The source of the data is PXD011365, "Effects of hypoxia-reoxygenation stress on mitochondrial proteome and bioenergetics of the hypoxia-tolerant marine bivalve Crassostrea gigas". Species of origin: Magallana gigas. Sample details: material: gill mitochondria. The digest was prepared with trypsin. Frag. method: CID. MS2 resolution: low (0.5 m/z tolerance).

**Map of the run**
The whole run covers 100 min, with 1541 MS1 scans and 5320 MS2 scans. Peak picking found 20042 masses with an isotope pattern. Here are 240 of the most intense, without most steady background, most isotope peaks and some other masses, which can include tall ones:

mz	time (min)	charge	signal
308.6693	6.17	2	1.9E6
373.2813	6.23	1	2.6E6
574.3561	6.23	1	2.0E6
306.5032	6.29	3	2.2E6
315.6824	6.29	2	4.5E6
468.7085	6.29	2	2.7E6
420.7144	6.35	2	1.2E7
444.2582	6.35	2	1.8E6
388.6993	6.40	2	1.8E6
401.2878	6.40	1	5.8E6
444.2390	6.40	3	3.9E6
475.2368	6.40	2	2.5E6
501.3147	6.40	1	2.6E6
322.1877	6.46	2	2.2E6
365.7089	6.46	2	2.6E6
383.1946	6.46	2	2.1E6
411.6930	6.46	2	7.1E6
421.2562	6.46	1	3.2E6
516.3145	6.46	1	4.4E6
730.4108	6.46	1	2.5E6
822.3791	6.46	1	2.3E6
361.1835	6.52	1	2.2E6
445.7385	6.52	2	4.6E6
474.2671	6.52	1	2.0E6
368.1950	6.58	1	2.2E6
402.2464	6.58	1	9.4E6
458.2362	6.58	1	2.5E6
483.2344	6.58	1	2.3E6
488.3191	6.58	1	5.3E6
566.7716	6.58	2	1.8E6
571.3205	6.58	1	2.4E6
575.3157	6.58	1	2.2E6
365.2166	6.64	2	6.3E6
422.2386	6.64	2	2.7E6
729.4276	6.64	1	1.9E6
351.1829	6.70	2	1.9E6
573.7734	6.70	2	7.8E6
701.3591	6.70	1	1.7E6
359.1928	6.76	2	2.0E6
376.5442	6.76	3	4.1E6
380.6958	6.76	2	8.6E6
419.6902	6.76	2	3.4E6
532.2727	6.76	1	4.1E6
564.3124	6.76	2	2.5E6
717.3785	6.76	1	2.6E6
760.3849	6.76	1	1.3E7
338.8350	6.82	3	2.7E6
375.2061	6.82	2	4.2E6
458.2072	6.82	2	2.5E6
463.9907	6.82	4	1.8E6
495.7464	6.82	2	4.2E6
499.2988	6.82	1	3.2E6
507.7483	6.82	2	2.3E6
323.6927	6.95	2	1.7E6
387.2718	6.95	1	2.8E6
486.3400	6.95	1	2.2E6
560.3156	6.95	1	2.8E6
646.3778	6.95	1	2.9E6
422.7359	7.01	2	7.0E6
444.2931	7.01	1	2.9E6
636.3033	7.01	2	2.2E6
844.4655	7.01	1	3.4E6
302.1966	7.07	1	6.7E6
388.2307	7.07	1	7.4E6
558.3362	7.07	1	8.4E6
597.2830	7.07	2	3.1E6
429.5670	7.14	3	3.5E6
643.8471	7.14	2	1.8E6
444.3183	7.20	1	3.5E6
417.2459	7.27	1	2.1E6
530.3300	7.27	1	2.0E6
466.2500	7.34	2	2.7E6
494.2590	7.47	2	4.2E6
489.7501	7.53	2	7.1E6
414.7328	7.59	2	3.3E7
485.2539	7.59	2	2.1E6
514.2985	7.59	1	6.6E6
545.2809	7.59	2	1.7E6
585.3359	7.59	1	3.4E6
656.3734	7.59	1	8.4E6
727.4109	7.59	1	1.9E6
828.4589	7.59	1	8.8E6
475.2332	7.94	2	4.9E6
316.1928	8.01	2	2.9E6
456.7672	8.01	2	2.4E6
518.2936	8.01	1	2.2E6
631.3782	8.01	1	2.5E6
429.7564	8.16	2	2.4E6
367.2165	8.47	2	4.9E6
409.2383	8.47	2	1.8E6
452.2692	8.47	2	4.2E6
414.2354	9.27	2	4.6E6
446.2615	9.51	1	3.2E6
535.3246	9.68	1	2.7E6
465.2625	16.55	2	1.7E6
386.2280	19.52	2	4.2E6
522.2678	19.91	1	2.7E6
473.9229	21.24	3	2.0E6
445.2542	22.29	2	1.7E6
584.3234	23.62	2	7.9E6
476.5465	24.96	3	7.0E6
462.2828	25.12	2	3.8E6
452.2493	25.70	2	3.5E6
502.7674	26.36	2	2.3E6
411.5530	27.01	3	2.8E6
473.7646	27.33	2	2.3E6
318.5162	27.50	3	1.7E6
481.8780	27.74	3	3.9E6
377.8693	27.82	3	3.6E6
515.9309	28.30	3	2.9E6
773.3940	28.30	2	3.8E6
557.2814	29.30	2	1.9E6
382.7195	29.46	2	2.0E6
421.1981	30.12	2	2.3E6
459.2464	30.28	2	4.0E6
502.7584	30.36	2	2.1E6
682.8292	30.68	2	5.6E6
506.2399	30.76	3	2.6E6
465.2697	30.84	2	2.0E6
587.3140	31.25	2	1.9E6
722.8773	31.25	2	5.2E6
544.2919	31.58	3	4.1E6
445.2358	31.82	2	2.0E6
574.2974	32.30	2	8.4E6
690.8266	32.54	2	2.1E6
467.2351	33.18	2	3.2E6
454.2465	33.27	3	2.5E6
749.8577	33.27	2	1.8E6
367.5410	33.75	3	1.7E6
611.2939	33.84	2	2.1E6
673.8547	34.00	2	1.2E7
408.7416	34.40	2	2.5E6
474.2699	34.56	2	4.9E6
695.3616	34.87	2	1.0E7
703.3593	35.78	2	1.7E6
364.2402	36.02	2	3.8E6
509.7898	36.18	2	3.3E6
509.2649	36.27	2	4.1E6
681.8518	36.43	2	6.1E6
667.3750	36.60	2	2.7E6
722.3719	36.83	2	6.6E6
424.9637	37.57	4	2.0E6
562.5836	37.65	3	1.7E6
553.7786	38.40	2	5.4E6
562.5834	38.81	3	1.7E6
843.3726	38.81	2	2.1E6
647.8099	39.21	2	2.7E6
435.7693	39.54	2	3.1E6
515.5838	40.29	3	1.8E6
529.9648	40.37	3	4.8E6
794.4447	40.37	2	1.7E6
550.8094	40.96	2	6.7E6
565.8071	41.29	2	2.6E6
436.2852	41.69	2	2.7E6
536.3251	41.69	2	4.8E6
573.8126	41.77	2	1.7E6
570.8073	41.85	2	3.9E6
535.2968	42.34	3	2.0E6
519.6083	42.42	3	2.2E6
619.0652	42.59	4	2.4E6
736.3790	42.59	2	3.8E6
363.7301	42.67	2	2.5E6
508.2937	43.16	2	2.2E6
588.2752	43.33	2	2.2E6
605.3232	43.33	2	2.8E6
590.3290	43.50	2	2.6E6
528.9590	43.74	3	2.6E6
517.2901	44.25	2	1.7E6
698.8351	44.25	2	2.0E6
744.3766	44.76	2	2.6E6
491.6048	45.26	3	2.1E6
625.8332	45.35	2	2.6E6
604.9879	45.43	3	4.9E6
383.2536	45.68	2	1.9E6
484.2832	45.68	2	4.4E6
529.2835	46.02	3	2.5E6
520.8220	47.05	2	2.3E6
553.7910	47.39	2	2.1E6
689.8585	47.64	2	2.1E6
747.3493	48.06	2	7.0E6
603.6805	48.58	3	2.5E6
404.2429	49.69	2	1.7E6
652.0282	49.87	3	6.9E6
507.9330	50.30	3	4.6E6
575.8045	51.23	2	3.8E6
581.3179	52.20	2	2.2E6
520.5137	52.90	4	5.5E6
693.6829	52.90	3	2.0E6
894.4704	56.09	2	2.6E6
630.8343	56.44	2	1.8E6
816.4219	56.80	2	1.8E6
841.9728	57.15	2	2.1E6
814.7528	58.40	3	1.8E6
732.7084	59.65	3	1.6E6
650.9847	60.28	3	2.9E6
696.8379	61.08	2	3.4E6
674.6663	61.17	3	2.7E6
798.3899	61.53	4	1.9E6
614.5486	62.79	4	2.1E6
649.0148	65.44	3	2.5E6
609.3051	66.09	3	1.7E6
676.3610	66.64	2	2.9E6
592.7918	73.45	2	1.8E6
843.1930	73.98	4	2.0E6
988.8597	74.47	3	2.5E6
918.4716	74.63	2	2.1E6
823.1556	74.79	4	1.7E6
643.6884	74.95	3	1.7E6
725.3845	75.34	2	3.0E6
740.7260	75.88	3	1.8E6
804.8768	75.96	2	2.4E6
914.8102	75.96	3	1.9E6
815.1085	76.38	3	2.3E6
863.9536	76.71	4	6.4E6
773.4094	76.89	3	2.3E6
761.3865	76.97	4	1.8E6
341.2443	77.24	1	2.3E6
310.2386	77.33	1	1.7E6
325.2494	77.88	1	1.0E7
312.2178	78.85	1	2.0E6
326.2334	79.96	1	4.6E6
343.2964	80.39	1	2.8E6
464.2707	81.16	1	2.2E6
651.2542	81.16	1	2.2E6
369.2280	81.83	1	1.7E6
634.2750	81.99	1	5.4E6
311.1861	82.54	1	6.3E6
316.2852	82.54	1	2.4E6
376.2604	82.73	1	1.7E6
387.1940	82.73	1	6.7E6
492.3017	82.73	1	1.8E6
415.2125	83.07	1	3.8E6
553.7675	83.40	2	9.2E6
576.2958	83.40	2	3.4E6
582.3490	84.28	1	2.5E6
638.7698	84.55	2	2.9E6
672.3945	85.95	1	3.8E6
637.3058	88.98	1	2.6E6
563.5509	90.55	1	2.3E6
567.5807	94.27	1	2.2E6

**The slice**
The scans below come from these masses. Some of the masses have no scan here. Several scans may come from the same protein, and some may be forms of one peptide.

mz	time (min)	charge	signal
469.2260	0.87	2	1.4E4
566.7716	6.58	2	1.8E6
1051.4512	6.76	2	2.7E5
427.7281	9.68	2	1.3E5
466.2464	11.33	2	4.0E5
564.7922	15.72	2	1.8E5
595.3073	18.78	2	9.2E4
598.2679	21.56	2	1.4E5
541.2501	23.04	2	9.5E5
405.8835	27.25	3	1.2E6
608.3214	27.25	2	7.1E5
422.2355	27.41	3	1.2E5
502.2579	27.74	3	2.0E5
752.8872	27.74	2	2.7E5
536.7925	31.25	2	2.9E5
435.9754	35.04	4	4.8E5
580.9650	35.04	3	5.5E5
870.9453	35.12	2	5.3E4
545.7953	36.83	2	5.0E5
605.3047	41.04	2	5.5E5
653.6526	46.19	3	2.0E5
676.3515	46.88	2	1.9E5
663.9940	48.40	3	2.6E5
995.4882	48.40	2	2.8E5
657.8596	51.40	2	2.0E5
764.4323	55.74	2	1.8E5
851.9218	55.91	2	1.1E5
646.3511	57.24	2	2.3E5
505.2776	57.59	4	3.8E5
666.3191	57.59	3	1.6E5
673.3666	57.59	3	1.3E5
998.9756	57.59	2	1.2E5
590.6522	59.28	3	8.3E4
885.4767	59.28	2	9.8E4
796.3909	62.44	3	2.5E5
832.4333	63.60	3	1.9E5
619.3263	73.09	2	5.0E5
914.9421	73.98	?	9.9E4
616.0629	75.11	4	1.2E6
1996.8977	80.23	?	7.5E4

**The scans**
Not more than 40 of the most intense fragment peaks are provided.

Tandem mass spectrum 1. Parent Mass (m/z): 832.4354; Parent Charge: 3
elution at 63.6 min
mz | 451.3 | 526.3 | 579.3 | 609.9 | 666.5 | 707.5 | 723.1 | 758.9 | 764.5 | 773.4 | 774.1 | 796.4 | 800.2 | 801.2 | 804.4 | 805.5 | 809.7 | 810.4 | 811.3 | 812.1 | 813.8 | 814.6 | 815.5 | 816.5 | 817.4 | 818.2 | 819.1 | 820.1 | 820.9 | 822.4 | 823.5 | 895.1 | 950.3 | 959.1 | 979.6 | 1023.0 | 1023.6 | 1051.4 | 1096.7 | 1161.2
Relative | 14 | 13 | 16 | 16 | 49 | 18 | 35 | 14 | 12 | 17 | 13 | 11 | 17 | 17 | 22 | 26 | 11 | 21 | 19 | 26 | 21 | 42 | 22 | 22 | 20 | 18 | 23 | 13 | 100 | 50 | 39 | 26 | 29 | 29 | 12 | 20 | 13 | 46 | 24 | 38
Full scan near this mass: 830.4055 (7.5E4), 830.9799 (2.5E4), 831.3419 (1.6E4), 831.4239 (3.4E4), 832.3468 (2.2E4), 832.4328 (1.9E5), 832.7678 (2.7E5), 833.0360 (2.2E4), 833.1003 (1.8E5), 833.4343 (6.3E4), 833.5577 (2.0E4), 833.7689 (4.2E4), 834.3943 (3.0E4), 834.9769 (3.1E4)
Hits: {"QLM(ox)GIHGLIPAAIITQDQQM(ox)ER": 0.99}
What each peak is: 451.3 is y3+; 526.3 is y8++; 579.3 is y4+; 609.9 is b12++; 666.5 is b13++; 707.5 is y5+; 723.1 is b14++; 758.9 is y13++; 764.5 is b15-H2O++; 773.4 is b15++; 804.4 is y6-H2O+; 822.4 is y6+; 895.1 is b17++; 950.3 is y7+; 959.1 is b18++; 979.6 is b9+; 1023.0 is b19++; 1051.4 is y8+; 1096.7 is b20++; 1161.2 is b21++

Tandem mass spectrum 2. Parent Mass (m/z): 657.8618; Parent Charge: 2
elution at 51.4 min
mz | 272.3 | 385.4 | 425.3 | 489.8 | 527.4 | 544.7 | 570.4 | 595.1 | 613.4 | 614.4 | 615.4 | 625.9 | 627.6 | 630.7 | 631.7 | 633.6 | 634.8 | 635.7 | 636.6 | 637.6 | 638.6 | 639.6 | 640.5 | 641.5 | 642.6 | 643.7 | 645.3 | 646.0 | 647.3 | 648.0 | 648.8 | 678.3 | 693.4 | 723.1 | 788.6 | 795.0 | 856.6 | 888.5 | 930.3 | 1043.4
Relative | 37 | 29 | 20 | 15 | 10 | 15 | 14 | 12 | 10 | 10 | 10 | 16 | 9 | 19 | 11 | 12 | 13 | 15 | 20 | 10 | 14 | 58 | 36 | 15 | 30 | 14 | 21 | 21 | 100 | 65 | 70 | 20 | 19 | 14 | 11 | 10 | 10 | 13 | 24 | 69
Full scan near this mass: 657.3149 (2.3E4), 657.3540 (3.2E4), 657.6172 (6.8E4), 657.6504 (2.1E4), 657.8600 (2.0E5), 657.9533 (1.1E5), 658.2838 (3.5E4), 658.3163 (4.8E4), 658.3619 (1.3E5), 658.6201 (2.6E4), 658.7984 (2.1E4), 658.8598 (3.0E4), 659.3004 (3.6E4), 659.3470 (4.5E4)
Hits: {"LLAEGDM(ox)IAIPR": 0.55}
What each peak is: 272.3 is y2+; 385.4 is y3+; 648.8 is p-H2O++; 888.5 is y8+; 930.3 is b9+; 1043.4 is b10+

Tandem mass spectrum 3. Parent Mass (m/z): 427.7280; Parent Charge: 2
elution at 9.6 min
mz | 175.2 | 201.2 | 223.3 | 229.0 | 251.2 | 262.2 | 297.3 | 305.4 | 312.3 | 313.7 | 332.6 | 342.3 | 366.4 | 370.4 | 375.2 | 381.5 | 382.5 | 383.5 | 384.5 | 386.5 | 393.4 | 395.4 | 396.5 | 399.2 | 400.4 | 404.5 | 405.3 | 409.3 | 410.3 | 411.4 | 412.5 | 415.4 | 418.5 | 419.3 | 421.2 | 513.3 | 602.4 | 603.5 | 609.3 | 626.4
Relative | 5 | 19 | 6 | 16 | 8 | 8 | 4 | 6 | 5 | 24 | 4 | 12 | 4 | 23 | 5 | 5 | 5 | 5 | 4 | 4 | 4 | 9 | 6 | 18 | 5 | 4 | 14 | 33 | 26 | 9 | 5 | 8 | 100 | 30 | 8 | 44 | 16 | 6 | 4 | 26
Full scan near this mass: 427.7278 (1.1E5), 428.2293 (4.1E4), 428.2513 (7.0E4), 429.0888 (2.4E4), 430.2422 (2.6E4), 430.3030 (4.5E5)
Hits: {"DLINHSR": 0.99}
What each peak is: 175.2 is y1+; 201.2 is a2+; 229.0 is b2+; 262.2 is y2+; 313.7 is y5++; 342.3 is b3+; 370.4 is y6++; 399.2 is y3+; 400.4 is y3+ M+1; 418.5 is p-H2O++; 513.3 is y4+; 609.3 is y5-NH3+; 626.4 is y5+

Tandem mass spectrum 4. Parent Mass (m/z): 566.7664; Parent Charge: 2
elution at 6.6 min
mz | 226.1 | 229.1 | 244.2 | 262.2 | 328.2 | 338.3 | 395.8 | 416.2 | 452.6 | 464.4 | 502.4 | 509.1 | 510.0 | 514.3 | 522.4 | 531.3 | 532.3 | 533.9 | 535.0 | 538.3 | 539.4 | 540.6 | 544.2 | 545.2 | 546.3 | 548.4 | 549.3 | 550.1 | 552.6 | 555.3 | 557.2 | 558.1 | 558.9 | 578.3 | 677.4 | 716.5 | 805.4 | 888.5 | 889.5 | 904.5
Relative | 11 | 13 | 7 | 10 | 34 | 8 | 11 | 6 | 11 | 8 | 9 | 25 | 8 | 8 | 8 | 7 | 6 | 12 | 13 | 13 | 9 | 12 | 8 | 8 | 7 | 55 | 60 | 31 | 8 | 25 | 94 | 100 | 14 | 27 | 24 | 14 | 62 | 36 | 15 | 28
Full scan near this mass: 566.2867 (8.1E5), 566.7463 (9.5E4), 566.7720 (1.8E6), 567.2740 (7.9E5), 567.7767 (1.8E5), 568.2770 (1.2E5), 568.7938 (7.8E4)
Hits: {"NNVQVNSDSR": 0.90}
What each peak is: 229.1 is b2+; 244.2 is y2-H2O+; 262.2 is y2+; 328.2 is b3+; 464.4 is y4+; 538.3 is b5-NH3+; 555.3 is b5+; 558.1 is p-H2O++; 578.3 is y5+; 677.4 is y6+; 805.4 is y7+; 904.5 is y8+

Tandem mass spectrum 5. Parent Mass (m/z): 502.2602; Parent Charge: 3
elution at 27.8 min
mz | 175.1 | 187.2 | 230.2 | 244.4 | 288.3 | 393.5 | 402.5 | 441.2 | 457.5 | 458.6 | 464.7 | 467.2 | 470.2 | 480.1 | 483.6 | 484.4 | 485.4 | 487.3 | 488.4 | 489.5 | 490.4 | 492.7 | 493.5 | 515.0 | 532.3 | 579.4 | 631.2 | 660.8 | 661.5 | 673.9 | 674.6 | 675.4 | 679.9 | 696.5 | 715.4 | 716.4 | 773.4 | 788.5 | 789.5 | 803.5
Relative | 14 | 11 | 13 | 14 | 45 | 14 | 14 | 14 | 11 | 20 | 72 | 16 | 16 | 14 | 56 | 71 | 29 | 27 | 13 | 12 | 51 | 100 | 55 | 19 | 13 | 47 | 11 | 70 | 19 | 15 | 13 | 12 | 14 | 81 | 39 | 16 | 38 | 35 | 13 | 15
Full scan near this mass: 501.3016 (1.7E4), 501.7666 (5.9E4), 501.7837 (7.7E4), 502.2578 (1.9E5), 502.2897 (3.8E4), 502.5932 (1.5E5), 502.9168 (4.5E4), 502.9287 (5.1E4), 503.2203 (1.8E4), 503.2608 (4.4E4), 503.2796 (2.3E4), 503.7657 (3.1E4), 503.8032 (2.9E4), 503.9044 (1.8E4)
Hits: {"SASSAQIAEAQSQVK": 0.90}
What each peak is: 458.6 is b10++; 487.3 is y9++; 532.3 is b6+; 673.9 is y13++; 679.9 is b14++

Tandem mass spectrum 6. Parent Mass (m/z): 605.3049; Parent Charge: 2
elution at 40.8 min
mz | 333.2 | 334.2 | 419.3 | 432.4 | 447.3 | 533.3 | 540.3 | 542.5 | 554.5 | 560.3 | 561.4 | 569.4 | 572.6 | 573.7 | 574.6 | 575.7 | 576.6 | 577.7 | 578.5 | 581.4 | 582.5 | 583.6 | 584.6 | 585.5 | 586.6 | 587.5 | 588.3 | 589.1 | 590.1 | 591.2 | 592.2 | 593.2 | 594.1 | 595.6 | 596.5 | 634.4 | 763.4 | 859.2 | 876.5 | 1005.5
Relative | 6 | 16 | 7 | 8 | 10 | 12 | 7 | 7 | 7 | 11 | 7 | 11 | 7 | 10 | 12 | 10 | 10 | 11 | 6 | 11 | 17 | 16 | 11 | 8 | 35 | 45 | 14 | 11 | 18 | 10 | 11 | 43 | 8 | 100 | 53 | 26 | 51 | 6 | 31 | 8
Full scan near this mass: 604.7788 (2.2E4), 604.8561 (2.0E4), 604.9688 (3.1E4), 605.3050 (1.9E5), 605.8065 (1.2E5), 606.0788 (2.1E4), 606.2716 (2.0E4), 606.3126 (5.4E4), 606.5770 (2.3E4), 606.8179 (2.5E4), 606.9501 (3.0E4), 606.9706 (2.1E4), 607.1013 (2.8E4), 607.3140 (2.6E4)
Hits: {"FGEIETTVEGK": 0.99}
What each peak is: 333.2 is y3+; 334.2 is b3+; 419.3 is a4+; 432.4 is y4+; 447.3 is b4+; 533.3 is y5+; 634.4 is y6+; 763.4 is y7+; 876.5 is y8+; 1005.5 is y9+

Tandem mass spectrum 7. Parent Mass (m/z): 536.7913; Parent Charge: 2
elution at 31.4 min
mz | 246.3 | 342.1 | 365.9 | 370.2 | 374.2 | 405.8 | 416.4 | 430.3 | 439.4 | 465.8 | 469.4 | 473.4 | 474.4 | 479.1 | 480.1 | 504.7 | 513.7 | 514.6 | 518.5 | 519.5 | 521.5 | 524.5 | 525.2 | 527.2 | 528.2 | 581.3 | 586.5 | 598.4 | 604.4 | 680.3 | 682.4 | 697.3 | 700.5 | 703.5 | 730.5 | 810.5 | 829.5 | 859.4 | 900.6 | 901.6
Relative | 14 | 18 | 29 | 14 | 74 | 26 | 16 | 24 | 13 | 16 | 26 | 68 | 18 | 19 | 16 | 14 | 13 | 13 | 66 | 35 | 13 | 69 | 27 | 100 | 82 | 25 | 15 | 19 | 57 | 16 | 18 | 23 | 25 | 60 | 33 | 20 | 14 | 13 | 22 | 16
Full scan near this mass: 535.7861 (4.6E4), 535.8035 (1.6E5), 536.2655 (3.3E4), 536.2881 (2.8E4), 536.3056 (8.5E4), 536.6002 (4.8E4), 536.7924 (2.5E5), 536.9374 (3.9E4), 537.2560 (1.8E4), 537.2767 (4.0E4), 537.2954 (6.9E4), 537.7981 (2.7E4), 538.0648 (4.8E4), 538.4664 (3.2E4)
Hits: {"AANLVNSDLR": 0.90}
What each peak is: 370.2 is b4+; 465.8 is y8++; 469.4 is b5+; 604.4 is y5+; 703.5 is y6+

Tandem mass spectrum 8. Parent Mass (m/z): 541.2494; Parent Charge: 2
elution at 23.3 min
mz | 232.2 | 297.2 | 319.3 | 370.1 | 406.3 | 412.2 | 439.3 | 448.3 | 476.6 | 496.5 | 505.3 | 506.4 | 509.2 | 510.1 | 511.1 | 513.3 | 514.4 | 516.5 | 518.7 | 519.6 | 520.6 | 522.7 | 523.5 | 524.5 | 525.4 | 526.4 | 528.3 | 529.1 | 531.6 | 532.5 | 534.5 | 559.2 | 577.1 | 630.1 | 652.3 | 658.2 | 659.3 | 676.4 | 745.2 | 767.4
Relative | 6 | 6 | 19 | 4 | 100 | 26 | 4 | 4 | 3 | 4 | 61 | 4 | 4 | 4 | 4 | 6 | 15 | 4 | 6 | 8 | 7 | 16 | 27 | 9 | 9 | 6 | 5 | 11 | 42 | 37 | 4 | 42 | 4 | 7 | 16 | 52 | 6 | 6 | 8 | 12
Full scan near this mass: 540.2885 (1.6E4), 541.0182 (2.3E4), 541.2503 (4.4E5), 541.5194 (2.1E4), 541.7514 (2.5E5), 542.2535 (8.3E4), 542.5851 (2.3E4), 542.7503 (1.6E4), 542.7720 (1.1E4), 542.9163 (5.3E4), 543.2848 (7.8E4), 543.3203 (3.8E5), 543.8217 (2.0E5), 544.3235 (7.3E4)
Hits: {"EGQDFVSSGR": 0.99}
What each peak is: 232.2 is y2+; 297.2 is b3-H2O+; 319.3 is y3+; 406.3 is y4+; 412.2 is b4-H2O+; 448.3 is y8++; 505.3 is y5+; 506.4 is y5+ M+1; 652.3 is y6+; 676.4 is b6+; 767.4 is y7+

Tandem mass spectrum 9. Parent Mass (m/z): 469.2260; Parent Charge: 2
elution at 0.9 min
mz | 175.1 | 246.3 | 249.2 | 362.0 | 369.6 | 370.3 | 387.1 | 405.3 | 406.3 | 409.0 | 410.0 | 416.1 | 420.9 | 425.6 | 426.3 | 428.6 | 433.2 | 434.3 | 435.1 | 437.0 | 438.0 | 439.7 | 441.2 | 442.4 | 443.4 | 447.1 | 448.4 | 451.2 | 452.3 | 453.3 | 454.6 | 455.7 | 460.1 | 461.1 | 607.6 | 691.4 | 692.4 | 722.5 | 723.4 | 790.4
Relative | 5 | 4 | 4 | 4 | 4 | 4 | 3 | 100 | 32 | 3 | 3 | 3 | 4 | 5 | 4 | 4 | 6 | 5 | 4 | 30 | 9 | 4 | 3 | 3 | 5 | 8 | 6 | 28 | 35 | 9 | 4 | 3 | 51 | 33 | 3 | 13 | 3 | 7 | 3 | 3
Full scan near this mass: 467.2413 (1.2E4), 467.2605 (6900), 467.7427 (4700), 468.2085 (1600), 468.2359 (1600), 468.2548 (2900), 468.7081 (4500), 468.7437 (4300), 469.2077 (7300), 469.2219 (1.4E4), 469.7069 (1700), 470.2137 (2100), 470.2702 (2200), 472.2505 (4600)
Hits: no reliable match

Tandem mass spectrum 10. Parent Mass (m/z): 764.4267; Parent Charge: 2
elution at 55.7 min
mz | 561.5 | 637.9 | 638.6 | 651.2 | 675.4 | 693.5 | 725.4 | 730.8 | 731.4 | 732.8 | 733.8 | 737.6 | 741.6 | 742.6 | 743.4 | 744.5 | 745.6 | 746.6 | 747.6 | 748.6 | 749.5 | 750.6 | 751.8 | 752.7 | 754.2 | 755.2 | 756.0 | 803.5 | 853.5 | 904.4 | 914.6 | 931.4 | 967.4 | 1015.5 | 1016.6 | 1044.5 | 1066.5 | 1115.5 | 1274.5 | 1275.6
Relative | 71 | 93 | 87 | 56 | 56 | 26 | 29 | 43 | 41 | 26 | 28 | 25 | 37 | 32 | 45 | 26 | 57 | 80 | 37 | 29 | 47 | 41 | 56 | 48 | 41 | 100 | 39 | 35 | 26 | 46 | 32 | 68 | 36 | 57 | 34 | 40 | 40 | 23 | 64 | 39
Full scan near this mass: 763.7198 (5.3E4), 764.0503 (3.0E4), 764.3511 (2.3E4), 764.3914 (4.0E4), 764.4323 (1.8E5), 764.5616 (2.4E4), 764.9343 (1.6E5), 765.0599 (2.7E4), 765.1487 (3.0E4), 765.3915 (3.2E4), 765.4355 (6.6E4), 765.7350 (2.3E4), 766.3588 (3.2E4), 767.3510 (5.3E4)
Hits: no reliable match

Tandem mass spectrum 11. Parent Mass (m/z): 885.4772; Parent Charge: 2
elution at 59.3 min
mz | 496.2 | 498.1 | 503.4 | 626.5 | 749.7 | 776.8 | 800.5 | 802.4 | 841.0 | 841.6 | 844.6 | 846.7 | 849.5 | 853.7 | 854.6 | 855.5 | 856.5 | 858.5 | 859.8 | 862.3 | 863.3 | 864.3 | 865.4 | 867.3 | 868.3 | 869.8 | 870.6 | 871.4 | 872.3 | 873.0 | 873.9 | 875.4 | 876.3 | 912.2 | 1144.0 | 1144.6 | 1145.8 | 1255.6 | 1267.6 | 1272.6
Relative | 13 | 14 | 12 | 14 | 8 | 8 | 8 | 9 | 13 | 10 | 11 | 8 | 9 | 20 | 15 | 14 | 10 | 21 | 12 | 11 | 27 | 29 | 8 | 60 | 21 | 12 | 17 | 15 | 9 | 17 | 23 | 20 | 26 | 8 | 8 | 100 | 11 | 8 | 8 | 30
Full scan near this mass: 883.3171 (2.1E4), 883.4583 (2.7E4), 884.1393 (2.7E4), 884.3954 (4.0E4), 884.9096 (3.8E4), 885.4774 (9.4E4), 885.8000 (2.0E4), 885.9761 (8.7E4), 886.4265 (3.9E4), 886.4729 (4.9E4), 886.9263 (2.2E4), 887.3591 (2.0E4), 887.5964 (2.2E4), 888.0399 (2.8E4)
Hits: {"N(deam)GVLLQPTADSGITINR": 0.85}
What each peak is: 498.1 is b5+; 503.4 is y4+; 626.5 is b6+; 858.5 is y8-NH3+; 875.4 is y8+; 876.3 is p-H2O++; 1144.6 is y11+; 1145.8 is y11+ M+1; 1255.6 is y12-NH3+; 1267.6 is b13+; 1272.6 is y12+

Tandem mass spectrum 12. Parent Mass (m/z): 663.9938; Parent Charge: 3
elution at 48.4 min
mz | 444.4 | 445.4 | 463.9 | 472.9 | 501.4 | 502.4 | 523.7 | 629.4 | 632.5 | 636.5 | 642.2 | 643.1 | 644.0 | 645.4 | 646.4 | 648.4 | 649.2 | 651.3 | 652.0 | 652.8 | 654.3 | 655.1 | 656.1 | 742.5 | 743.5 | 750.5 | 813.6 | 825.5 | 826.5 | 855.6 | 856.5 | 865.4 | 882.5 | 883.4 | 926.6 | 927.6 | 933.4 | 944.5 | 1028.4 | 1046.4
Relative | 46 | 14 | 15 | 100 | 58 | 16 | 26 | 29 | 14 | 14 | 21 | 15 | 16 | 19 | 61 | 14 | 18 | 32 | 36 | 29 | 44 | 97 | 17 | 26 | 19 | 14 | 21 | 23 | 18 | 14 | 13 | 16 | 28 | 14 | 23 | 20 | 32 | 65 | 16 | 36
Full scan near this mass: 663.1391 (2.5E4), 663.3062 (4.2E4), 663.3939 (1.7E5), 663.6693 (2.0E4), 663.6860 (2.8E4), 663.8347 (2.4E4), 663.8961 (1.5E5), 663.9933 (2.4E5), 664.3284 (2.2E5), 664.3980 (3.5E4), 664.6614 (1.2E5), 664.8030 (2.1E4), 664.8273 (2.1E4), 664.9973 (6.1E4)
Hits: {"TQTTVASEDIPNSLADAEK": 0.60}
What each peak is: 472.9 is y9++; 523.7 is b10++; 629.4 is b12++; 646.4 is y6+; 651.3 is y12++; 933.4 is b9+; 944.5 is y9+; 1046.4 is b10+

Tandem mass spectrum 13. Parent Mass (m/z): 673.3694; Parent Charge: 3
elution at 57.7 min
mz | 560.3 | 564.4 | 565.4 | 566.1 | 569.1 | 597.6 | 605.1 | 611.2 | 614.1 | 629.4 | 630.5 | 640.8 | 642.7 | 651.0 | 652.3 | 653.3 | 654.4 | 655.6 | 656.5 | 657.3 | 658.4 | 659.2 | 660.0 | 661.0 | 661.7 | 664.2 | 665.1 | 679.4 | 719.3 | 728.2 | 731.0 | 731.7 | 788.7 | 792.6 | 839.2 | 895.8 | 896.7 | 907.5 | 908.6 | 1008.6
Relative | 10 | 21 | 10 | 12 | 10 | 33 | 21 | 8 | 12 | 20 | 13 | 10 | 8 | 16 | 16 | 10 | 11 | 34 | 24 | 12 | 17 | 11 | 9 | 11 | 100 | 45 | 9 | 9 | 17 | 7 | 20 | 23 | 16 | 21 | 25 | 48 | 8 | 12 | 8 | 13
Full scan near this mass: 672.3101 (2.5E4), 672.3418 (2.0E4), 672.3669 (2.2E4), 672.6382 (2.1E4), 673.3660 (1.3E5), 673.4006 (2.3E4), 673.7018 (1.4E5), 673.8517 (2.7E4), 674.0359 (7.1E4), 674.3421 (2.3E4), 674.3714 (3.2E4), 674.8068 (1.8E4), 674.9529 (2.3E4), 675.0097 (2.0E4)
Hits: {"EVLTDKPVKTDIDFLER": 0.99}
What each peak is: 564.4 is y4+; 565.4 is y4+ M+1; 569.1 is y9++; 597.6 is y15+++; 614.1 is b11++; 679.4 is y5+; 728.2 is b13++; 731.0 is y12++; 788.7 is y13++; 792.6 is y6+; 839.2 is y14++; 895.8 is y15++; 907.5 is y7+; 908.6 is y7+ M+1; 1008.6 is y8+

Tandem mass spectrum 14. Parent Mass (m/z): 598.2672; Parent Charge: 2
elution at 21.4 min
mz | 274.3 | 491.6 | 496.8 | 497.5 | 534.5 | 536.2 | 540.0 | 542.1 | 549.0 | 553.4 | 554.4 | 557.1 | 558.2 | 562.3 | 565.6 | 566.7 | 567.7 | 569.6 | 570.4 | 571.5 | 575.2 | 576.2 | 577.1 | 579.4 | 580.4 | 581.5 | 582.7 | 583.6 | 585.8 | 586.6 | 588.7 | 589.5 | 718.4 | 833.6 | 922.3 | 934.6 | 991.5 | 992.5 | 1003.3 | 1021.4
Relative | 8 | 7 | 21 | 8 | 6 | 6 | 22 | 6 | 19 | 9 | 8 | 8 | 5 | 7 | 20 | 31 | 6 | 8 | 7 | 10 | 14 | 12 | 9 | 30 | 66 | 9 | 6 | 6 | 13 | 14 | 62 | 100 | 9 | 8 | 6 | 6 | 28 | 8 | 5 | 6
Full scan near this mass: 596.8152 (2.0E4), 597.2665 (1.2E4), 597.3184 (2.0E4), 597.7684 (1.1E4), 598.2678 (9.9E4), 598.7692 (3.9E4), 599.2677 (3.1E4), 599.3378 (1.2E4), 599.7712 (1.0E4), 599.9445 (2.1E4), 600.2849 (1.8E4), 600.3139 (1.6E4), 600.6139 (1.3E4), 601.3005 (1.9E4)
Hits: {"GM(ox)GTDDDTLVR": 0.99}
What each peak is: 274.3 is y2+; 575.2 is b6-H2O+; 589.5 is p-H2O++; 718.4 is y6+; 833.6 is y7+; 922.3 is b9+; 934.6 is y8+; 991.5 is y9+; 992.5 is y9+ M+1; 1003.3 is b10-H2O+; 1021.4 is b10+

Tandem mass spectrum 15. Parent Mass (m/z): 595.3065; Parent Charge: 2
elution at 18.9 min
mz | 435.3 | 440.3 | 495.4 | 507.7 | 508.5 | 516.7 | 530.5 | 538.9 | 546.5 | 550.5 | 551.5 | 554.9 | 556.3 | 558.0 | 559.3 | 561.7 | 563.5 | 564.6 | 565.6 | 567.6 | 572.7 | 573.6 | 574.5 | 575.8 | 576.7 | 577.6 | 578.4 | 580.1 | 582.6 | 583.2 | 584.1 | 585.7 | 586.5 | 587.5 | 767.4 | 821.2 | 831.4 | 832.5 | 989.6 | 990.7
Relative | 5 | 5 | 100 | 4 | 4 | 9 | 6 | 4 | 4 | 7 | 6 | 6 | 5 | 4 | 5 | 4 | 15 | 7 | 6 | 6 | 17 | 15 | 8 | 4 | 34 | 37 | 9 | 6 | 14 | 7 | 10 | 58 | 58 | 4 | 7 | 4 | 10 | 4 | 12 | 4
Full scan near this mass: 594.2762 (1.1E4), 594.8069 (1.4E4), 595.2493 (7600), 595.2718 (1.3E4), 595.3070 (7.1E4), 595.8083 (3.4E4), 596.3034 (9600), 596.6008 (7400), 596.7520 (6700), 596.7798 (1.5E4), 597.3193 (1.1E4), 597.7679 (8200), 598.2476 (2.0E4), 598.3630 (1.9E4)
Hits: no reliable match

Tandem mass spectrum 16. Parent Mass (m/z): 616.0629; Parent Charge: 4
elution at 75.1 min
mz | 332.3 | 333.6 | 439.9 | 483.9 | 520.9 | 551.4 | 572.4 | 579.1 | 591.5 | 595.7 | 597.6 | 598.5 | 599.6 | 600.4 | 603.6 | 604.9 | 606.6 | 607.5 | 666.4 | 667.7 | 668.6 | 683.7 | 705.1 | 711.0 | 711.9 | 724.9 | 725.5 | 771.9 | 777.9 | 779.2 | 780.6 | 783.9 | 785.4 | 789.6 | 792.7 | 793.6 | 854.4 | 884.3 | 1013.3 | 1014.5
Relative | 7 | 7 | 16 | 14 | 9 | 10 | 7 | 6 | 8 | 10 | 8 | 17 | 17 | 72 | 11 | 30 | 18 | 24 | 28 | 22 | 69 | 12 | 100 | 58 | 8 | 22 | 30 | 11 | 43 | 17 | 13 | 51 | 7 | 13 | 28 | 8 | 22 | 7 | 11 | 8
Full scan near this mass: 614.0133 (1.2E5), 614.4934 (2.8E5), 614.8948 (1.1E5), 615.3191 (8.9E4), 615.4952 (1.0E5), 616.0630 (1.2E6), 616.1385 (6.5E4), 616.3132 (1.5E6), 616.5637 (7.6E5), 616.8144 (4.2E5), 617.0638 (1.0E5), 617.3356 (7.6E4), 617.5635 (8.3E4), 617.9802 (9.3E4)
Hits: {"IW(diox)EFM(ox)EELLTKDVIDEFKK": 0.85}
What each peak is: 332.3 is b2+; 333.6 is y5++; 439.9 is y7++ or y11-H2O+++; 483.9 is y12+++; 551.4 is y4+; 666.4 is y5+; 668.6 is y11++; 711.0 is y17+++; 724.9 is y12++; 779.2 is y6+; 780.6 is y13-H2O++; 789.6 is y13++; 792.7 is b12++; 854.4 is y14++; 884.3 is b6+; 1013.3 is b7+; 1014.5 is b7+ M+1

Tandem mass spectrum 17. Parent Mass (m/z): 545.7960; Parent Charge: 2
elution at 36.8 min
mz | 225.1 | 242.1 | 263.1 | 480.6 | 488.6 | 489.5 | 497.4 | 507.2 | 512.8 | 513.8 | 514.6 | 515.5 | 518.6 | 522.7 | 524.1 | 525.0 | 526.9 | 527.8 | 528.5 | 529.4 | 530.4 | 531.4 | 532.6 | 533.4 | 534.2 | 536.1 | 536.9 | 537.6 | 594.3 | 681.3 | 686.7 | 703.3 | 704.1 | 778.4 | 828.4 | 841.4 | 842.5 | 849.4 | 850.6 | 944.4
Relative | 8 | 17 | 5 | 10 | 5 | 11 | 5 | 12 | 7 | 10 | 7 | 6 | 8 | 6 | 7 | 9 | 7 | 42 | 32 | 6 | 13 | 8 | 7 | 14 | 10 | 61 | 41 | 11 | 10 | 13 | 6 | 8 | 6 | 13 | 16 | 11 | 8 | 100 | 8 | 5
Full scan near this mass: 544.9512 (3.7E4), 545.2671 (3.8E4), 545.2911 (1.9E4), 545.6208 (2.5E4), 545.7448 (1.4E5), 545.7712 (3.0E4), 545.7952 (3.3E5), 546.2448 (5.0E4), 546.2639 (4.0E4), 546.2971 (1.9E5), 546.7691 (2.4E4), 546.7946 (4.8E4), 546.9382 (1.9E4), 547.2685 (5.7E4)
Hits: {"IQAEM(ox)ILEK": 0.98}
What each peak is: 225.1 is b2-NH3+; 242.1 is b2+; 489.5 is y8++; 536.9 is p-H2O++; 537.6 is p-NH3++; 778.4 is y6+; 849.4 is y7+; 850.6 is y7+ M+1; 944.4 is b8+

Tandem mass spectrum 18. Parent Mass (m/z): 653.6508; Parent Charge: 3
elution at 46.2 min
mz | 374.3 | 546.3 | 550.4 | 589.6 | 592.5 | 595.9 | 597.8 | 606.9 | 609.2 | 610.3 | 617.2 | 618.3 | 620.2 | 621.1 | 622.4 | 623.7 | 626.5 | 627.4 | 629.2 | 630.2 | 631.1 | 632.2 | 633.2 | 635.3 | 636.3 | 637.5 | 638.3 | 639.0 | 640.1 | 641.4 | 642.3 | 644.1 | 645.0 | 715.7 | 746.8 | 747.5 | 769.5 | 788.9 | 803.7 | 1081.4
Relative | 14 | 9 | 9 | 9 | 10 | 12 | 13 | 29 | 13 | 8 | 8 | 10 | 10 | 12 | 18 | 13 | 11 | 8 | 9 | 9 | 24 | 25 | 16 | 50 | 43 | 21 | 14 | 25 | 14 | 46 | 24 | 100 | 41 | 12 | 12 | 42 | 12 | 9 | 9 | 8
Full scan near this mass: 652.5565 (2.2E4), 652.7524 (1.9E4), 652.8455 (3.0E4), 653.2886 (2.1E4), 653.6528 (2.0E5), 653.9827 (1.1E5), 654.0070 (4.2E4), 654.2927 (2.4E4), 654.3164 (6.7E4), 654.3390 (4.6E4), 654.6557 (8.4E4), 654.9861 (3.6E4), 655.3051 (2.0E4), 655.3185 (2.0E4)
Hits: {"ESDPKNIGEELPEVGM(ox)AK": 0.60}
What each peak is: 374.3 is y7++; 550.4 is b10++; 597.8 is b11-H2O++; 606.9 is b11++; 747.5 is y7+; 769.5 is b14++; 788.9 is b15-H2O++; 1081.4 is b10-H2O+

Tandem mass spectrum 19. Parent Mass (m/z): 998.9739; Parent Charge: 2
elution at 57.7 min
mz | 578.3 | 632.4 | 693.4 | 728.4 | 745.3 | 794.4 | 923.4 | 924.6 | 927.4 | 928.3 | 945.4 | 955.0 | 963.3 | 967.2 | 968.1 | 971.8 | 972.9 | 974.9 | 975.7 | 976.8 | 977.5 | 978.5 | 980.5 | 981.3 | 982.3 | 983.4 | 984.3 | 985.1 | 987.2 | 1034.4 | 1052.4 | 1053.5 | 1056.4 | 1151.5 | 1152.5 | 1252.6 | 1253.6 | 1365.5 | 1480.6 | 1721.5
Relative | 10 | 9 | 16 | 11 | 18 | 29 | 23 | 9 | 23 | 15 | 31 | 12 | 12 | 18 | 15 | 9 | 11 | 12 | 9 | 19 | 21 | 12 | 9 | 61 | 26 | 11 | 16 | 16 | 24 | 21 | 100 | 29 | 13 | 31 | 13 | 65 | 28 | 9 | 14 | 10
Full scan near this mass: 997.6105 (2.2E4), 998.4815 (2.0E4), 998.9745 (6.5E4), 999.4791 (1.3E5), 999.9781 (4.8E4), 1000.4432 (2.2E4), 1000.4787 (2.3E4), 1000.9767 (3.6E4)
Hits: {"FQIQDITVEETDNSETK": 0.99}
What each peak is: 578.3 is y5+; 632.4 is b5+; 693.4 is y6+; 728.4 is b6-NH3+; 745.3 is b6+; 794.4 is y7+; 923.4 is y8+; 927.4 is b8-H2O+; 928.3 is b8-H2O+ M+1; 945.4 is b8+; 1034.4 is y9-H2O+; 1052.4 is y9+; 1053.5 is y9+ M+1; 1151.5 is y10+; 1152.5 is y10+ M+1; 1252.6 is y11+; 1253.6 is y11+ M+1; 1365.5 is y12+; 1480.6 is y13+

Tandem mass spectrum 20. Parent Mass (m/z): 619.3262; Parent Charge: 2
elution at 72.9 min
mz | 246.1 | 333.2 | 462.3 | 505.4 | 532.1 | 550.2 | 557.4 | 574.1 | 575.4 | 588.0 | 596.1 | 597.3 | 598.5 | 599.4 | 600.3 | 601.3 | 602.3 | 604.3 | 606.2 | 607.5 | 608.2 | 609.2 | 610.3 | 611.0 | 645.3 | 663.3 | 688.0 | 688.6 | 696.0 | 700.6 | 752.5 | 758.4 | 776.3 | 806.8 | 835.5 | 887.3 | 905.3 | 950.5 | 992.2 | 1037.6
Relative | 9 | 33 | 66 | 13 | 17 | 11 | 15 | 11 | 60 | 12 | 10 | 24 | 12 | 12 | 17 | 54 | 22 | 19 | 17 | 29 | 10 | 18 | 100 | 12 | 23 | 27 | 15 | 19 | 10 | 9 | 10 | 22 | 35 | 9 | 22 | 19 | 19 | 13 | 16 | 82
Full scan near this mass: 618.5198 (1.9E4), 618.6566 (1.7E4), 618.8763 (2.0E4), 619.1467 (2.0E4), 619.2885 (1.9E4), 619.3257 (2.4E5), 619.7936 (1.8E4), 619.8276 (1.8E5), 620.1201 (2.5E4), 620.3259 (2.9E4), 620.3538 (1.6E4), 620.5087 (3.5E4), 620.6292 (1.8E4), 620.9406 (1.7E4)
Hits: {"SLSDFLLESAR": 0.99}
What each peak is: 246.1 is y2+; 333.2 is y3+; 462.3 is y4+; 532.1 is b5-H2O+; 550.2 is b5+; 557.4 is y5-H2O+; 575.4 is y5+; 610.3 is p-H2O++; 645.3 is b6-H2O+; 663.3 is b6+; 688.6 is y6+; 758.4 is b7-H2O+; 776.3 is b7+; 835.5 is y7+; 887.3 is b8-H2O+; 905.3 is b8+; 950.5 is y8+; 1037.6 is y9+

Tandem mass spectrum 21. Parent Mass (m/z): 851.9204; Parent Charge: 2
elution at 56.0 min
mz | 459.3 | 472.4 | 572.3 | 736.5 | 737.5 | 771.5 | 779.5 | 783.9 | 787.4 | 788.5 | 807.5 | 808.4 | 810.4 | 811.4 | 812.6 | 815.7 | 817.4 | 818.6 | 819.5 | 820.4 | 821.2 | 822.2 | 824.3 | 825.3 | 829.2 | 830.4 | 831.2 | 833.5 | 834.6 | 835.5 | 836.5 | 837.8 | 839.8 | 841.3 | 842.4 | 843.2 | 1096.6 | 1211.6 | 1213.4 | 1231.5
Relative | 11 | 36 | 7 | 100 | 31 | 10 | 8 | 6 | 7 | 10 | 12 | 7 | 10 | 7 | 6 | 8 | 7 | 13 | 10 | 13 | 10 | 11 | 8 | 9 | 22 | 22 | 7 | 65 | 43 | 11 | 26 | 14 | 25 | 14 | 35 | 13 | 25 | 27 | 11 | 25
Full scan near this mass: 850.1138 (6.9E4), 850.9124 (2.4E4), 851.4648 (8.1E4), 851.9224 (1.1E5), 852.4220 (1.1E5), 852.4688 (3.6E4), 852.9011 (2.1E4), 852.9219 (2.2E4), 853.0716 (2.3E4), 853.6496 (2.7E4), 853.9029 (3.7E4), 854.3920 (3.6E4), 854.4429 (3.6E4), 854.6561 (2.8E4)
Hits: {"SAFSVDPVEGEIPAER": 0.90}
What each peak is: 472.4 is y4+; 771.5 is y7+; 1096.6 is y10+; 1211.6 is y11+; 1231.5 is b12+

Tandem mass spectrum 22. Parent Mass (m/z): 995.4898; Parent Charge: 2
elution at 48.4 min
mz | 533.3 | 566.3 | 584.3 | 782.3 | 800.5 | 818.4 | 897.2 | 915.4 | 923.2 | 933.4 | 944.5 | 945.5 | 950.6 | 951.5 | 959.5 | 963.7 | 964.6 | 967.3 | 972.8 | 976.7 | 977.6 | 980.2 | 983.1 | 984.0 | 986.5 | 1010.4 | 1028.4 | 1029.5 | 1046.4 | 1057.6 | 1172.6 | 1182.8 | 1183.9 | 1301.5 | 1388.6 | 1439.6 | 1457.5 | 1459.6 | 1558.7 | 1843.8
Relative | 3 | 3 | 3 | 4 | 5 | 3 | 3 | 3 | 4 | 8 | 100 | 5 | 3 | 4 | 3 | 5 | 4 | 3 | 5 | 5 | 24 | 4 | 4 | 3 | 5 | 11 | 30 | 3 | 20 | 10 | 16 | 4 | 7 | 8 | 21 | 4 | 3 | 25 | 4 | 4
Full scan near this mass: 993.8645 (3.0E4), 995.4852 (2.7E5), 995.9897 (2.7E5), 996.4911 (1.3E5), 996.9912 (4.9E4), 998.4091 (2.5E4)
Hits: {"TQTTVASEDIPNSLADAEK": 0.99}
What each peak is: 533.3 is y5+; 584.3 is b6-H2O+; 800.5 is b8-H2O+; 818.4 is b8+; 915.4 is b9-H2O+; 933.4 is b9+; 944.5 is y9+; 945.5 is y9+ M+1; 986.5 is p-H2O++; 1028.4 is b10-H2O+; 1046.4 is b10+; 1057.6 is y10+; 1172.6 is y11+; 1301.5 is y12+; 1388.6 is y13+; 1439.6 is b14-H2O+; 1459.6 is y14+; 1558.7 is y15+; 1843.8 is b18+

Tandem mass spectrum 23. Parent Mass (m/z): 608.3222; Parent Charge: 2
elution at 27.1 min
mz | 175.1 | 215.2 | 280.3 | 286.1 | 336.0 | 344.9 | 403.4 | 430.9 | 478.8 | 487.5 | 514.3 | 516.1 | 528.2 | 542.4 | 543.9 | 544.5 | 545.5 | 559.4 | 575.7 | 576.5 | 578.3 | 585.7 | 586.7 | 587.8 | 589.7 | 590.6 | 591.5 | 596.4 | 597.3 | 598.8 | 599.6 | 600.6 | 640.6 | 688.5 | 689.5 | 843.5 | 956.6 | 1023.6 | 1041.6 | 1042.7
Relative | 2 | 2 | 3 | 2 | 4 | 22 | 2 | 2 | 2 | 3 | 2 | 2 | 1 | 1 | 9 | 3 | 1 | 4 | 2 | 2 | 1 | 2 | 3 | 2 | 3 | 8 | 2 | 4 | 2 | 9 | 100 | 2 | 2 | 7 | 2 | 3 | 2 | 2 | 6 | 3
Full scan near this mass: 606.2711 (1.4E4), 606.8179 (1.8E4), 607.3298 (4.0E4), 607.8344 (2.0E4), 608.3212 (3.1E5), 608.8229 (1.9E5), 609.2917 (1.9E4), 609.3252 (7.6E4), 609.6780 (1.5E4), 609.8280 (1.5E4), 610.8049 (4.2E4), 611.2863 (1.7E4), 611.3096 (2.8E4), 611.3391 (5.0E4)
Hits: {"EIIGDERVER": 0.99}
What each peak is: 336.0 is y5-H2O++; 344.9 is y5++; 487.5 is y8++; 543.9 is y9++; 559.4 is y4+; 599.6 is p-H2O++; 688.5 is y5+; 689.5 is y5+ M+1; 843.5 is y7-NH3+; 1041.6 is b9+; 1042.7 is b9+ M+1

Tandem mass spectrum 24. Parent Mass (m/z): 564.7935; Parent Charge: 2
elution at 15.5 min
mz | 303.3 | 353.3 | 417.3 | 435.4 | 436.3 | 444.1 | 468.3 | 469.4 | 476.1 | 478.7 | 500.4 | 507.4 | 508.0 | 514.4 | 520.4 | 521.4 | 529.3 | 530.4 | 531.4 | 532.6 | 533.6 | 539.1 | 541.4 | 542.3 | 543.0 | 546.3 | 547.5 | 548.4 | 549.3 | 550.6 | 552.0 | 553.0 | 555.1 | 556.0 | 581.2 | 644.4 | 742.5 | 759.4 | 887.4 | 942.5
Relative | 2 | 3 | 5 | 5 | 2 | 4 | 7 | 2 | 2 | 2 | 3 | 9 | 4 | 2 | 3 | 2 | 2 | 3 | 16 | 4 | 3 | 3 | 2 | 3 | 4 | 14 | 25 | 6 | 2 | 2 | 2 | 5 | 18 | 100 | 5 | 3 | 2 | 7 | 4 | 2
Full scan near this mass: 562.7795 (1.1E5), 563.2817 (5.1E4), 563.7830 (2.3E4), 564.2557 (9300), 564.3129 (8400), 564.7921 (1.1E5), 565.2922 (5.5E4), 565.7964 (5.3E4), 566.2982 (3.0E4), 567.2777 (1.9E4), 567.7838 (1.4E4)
Hits: unassigned

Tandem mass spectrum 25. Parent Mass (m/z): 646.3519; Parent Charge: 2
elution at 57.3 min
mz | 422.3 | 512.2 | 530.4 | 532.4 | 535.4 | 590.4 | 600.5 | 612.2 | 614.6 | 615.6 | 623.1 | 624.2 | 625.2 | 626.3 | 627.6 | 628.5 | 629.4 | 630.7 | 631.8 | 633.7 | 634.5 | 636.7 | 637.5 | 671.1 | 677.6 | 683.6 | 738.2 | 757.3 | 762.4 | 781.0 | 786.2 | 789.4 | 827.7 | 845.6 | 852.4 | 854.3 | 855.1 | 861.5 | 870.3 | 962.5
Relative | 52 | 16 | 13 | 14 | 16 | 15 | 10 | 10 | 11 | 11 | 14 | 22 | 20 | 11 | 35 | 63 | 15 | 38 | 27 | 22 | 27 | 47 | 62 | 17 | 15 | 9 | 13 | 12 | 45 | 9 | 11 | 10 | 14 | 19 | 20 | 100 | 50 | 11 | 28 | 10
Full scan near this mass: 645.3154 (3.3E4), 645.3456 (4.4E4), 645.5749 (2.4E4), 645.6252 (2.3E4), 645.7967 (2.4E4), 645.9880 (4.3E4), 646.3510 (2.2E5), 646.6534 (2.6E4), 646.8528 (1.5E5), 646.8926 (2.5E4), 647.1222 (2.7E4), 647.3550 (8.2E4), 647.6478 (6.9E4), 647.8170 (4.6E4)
Hits: {"DLTTVNLLM(ox)QK": 0.99}
What each peak is: 422.3 is y3+; 512.2 is b5-H2O+; 530.4 is b5+; 532.4 is y9++; 535.4 is y4+; 637.5 is p-H2O++; 757.3 is b7+; 762.4 is y6+; 861.5 is y7+; 870.3 is b8+; 962.5 is y8+

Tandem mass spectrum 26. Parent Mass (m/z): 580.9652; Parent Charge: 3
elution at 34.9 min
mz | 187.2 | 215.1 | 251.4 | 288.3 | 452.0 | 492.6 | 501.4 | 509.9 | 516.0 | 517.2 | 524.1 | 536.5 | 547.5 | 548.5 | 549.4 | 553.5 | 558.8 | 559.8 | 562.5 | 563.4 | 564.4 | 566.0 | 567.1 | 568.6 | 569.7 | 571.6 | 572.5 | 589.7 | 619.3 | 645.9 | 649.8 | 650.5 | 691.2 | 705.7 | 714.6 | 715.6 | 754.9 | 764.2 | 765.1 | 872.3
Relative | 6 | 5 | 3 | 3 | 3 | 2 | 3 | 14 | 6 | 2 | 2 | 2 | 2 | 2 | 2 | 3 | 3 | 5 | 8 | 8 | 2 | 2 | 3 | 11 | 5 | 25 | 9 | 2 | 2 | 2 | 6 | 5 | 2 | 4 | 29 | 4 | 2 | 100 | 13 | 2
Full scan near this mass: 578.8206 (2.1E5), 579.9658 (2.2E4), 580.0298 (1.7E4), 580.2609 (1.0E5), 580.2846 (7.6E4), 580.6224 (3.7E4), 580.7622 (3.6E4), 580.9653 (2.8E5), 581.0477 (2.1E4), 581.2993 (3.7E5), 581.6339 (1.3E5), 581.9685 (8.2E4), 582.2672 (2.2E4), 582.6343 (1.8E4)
Hits: {"TLVEESEHAEDVKVR": 0.90}
What each peak is: 187.2 is a2+; 215.1 is b2+; 251.4 is y4++; 501.4 is y4+; 509.9 is y13+++; 563.4 is b10++; 649.8 is y11++; 714.6 is y12++; 764.2 is y13++

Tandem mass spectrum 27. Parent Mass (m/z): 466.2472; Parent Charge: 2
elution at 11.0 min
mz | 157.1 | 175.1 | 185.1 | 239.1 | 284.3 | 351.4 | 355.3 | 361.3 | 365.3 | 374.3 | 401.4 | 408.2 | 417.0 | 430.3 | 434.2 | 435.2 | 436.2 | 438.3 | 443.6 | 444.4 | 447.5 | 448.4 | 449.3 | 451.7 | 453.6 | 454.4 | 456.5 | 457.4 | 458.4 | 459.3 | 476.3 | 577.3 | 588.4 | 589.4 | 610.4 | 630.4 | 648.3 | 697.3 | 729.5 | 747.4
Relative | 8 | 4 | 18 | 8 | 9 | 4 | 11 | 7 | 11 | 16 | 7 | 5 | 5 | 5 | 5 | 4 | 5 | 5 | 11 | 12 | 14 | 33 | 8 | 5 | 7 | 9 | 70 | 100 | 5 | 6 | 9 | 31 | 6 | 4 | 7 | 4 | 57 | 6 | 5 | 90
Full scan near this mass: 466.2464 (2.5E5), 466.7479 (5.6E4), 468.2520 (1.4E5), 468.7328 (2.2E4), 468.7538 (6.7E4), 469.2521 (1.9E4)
Hits: {"AIVATDGER": 0.99}
What each peak is: 157.1 is a2+ or y1-H2O+; 175.1 is y1+; 185.1 is b2+; 284.3 is b3+; 355.3 is b4+; 361.3 is y3+; 365.3 is y7-H2O++; 374.3 is y7++; 438.3 is b5-H2O+; 457.4 is p-H2O++; 459.3 is y4-NH3+; 476.3 is y4+; 577.3 is y5+; 610.4 is b7-H2O+; 630.4 is y6-H2O+; 648.3 is y6+; 747.4 is y7+

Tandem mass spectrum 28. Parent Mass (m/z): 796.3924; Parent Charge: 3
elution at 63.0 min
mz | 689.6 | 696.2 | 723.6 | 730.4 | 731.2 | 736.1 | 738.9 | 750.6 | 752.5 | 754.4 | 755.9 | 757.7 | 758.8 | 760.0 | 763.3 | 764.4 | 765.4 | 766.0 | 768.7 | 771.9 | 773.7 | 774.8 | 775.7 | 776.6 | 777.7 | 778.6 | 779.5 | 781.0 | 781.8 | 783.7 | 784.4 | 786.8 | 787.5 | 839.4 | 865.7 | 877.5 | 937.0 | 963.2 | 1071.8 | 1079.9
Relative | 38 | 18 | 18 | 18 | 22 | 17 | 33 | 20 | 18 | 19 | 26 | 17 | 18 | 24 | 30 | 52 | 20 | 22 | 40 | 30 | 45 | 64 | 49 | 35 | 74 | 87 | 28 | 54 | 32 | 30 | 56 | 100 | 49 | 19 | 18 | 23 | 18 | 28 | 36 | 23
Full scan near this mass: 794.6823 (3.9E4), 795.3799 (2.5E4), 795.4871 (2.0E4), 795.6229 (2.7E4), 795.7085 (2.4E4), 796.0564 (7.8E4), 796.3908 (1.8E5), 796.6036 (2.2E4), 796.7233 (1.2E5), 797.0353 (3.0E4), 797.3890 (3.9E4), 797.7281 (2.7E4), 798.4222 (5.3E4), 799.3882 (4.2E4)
Hits: unknown

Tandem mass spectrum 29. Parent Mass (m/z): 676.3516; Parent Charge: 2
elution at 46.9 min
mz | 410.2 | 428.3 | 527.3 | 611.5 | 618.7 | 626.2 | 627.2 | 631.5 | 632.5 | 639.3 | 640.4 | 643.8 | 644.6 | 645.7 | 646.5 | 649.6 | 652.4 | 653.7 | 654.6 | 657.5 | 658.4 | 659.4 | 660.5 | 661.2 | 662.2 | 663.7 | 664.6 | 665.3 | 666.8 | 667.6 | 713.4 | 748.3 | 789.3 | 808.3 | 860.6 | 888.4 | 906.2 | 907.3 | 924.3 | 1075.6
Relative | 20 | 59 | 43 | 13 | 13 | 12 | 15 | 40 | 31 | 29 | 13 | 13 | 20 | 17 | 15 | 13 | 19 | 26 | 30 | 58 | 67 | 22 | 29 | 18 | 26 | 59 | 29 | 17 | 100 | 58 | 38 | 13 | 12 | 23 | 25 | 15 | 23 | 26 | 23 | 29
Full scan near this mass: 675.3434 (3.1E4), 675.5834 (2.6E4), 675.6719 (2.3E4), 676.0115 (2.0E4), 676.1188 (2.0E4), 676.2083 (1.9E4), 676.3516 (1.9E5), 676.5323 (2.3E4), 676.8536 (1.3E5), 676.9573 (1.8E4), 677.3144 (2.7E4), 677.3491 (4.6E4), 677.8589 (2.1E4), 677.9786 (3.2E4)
Hits: unidentified

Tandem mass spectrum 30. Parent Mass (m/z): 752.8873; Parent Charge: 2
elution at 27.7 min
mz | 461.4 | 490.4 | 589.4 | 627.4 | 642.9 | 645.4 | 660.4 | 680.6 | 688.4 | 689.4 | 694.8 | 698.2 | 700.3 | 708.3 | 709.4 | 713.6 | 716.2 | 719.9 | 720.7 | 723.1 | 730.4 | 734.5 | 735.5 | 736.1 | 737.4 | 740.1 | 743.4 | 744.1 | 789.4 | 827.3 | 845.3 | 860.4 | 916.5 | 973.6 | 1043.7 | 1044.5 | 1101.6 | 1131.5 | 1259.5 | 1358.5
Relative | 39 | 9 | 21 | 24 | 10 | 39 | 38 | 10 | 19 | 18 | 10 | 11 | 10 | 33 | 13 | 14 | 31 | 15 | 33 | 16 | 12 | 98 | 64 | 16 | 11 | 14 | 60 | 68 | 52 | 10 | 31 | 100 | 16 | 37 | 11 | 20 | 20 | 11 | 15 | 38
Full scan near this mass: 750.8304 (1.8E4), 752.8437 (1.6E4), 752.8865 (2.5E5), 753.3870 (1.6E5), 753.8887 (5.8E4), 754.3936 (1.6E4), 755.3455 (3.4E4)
Hits: {"SASSAQIAEAQSQVK": 0.99}
What each peak is: 461.4 is y4+; 589.4 is y5+; 627.4 is b7-H2O+; 645.4 is b7+; 660.4 is y6+; 688.4 is a8+; 700.3 is y14-H2O++; 744.1 is p-H2O++; 789.4 is y7+; 827.3 is b9-H2O+; 845.3 is b9+; 860.4 is y8+; 916.5 is b10+; 973.6 is y9+; 1044.5 is b11+; 1101.6 is y10+; 1131.5 is b12+; 1259.5 is b13+ or y12+

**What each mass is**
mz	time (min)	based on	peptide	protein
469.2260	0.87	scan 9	unassigned	-
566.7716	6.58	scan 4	NNVQVNSDSR	Contactin (A0A8W8NK61)
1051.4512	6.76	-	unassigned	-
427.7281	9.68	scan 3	DLINHSR	Malic enzyme (A0A8W8JA78)
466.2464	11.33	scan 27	AIVATDGER	Malic enzyme (A0A8W8JA78)
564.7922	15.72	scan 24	unassigned	-
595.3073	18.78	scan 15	unassigned	-
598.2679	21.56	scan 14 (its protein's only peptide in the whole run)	GM(ox)GTDDDTLVR	Annexin (A0A8W8NM74) (rests on one peptide)
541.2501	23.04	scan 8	EGQDFVSSGR	CARD domain-containing protein (A0A8W8LDB1)
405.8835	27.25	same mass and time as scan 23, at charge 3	EIIGDERVER	Microsomal glutathione S-transferase 1 (A0A8W8LAE1)
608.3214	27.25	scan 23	EIIGDERVER	Microsomal glutathione S-transferase 1 (A0A8W8LAE1)
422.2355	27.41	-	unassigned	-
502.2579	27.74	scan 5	SASSAQIAEAQSQVK	Ribosome-binding protein 1 (K1PHS4)
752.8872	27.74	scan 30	SASSAQIAEAQSQVK	Ribosome-binding protein 1 (K1PHS4)
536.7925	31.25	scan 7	AANLVNSDLR	BPL/LPL catalytic domain-containing protein (A0A8W8IR56)
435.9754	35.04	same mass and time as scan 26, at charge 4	TLVEESEHAEDVKVR	CARD domain-containing protein (A0A8W8LDB1)
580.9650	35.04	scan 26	TLVEESEHAEDVKVR	CARD domain-containing protein (A0A8W8LDB1)
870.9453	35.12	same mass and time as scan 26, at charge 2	TLVEESEHAEDVKVR	CARD domain-containing protein (A0A8W8LDB1)
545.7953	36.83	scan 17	IQAEM(ox)ILEK	CARD domain-containing protein (A0A8W8LDB1)
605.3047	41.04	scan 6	FGEIETTVEGK	CARD domain-containing protein (A0A8W8LDB1)
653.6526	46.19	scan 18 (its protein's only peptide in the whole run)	ESDPKNIGEELPEVGM(ox)AK (uncertain)	LIM domain and actin-binding protein 1 (K1QT91), if the peptide is right (rests on one peptide)
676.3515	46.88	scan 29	unassigned	-
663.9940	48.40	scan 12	TQTTVASEDIPNSLADAEK (uncertain)	Spectrin beta chain (K1QFR9), if the peptide is right
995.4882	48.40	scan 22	TQTTVASEDIPNSLADAEK	Spectrin beta chain (K1QFR9)
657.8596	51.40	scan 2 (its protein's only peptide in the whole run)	LLAEGDM(ox)IAIPR (uncertain)	Uncharacterized protein (A0A8W8NCG2), if the peptide is right (rests on one peptide)
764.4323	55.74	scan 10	unassigned	-
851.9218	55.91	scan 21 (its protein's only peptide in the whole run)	SAFSVDPVEGEIPAER	Hydrocephalus-inducing-like protein (K1QL99) (rests on one peptide)
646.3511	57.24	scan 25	DLTTVNLLM(ox)QK	Spectrin beta chain (K1QFR9)
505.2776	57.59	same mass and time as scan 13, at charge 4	EVLTDKPVKTDIDFLER	CARD domain-containing protein (A0A8W8LDB1)
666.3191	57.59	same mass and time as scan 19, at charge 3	FQIQDITVEETDNSETK	Spectrin beta chain (K1QFR9)
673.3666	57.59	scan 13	EVLTDKPVKTDIDFLER	CARD domain-containing protein (A0A8W8LDB1)
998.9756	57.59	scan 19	FQIQDITVEETDNSETK	Spectrin beta chain (K1QFR9)
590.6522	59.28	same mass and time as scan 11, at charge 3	N(deam)GVLLQPTADSGITINR	Contactin (A0A8W8NK61)
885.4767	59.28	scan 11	N(deam)GVLLQPTADSGITINR	Contactin (A0A8W8NK61)
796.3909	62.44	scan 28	unassigned	-
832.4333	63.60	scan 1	QLM(ox)GIHGLIPAAIITQDQQM(ox)ER	Malic enzyme (A0A8W8JA78)
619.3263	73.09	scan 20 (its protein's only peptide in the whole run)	SLSDFLLESAR	PRA1 family protein (K1Q8N8) (rests on one peptide)
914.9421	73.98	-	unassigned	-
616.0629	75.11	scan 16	IW(diox)EFM(ox)EELLTKDVIDEFKK	CARD domain-containing protein (A0A8W8LDB1)
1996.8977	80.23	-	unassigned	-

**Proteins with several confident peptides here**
- Scans 1, 3 and 27: 3 peptides of Malic enzyme (A0A8W8JA78, Magallana gigas). These scans cover residues 48-54, 78-99 and 189-197 of its 608 residues.
- Scans 4 and 11: 2 peptides of Contactin (A0A8W8NK61, Magallana gigas). These scans cover residues 564-580 and 659-668 of its 1285 residues.
- Scans 6, 8, 13, 16, 17 and 26: 6 peptides of CARD domain-containing protein (A0A8W8LDB1, Magallana gigas). These scans cover residues 58-67, 342-350, 1136-1154, 1201-1215 and 1420-1447 of its 1449 residues.
- Scans 19, 22 and 25: 3 peptides of Spectrin beta chain (CGI_10013845, K1QFR9, Magallana gigas). These scans cover residues 148-164, 1076-1094 and 1407-1417 of its 2419 residues. Scan 12 may belong here too.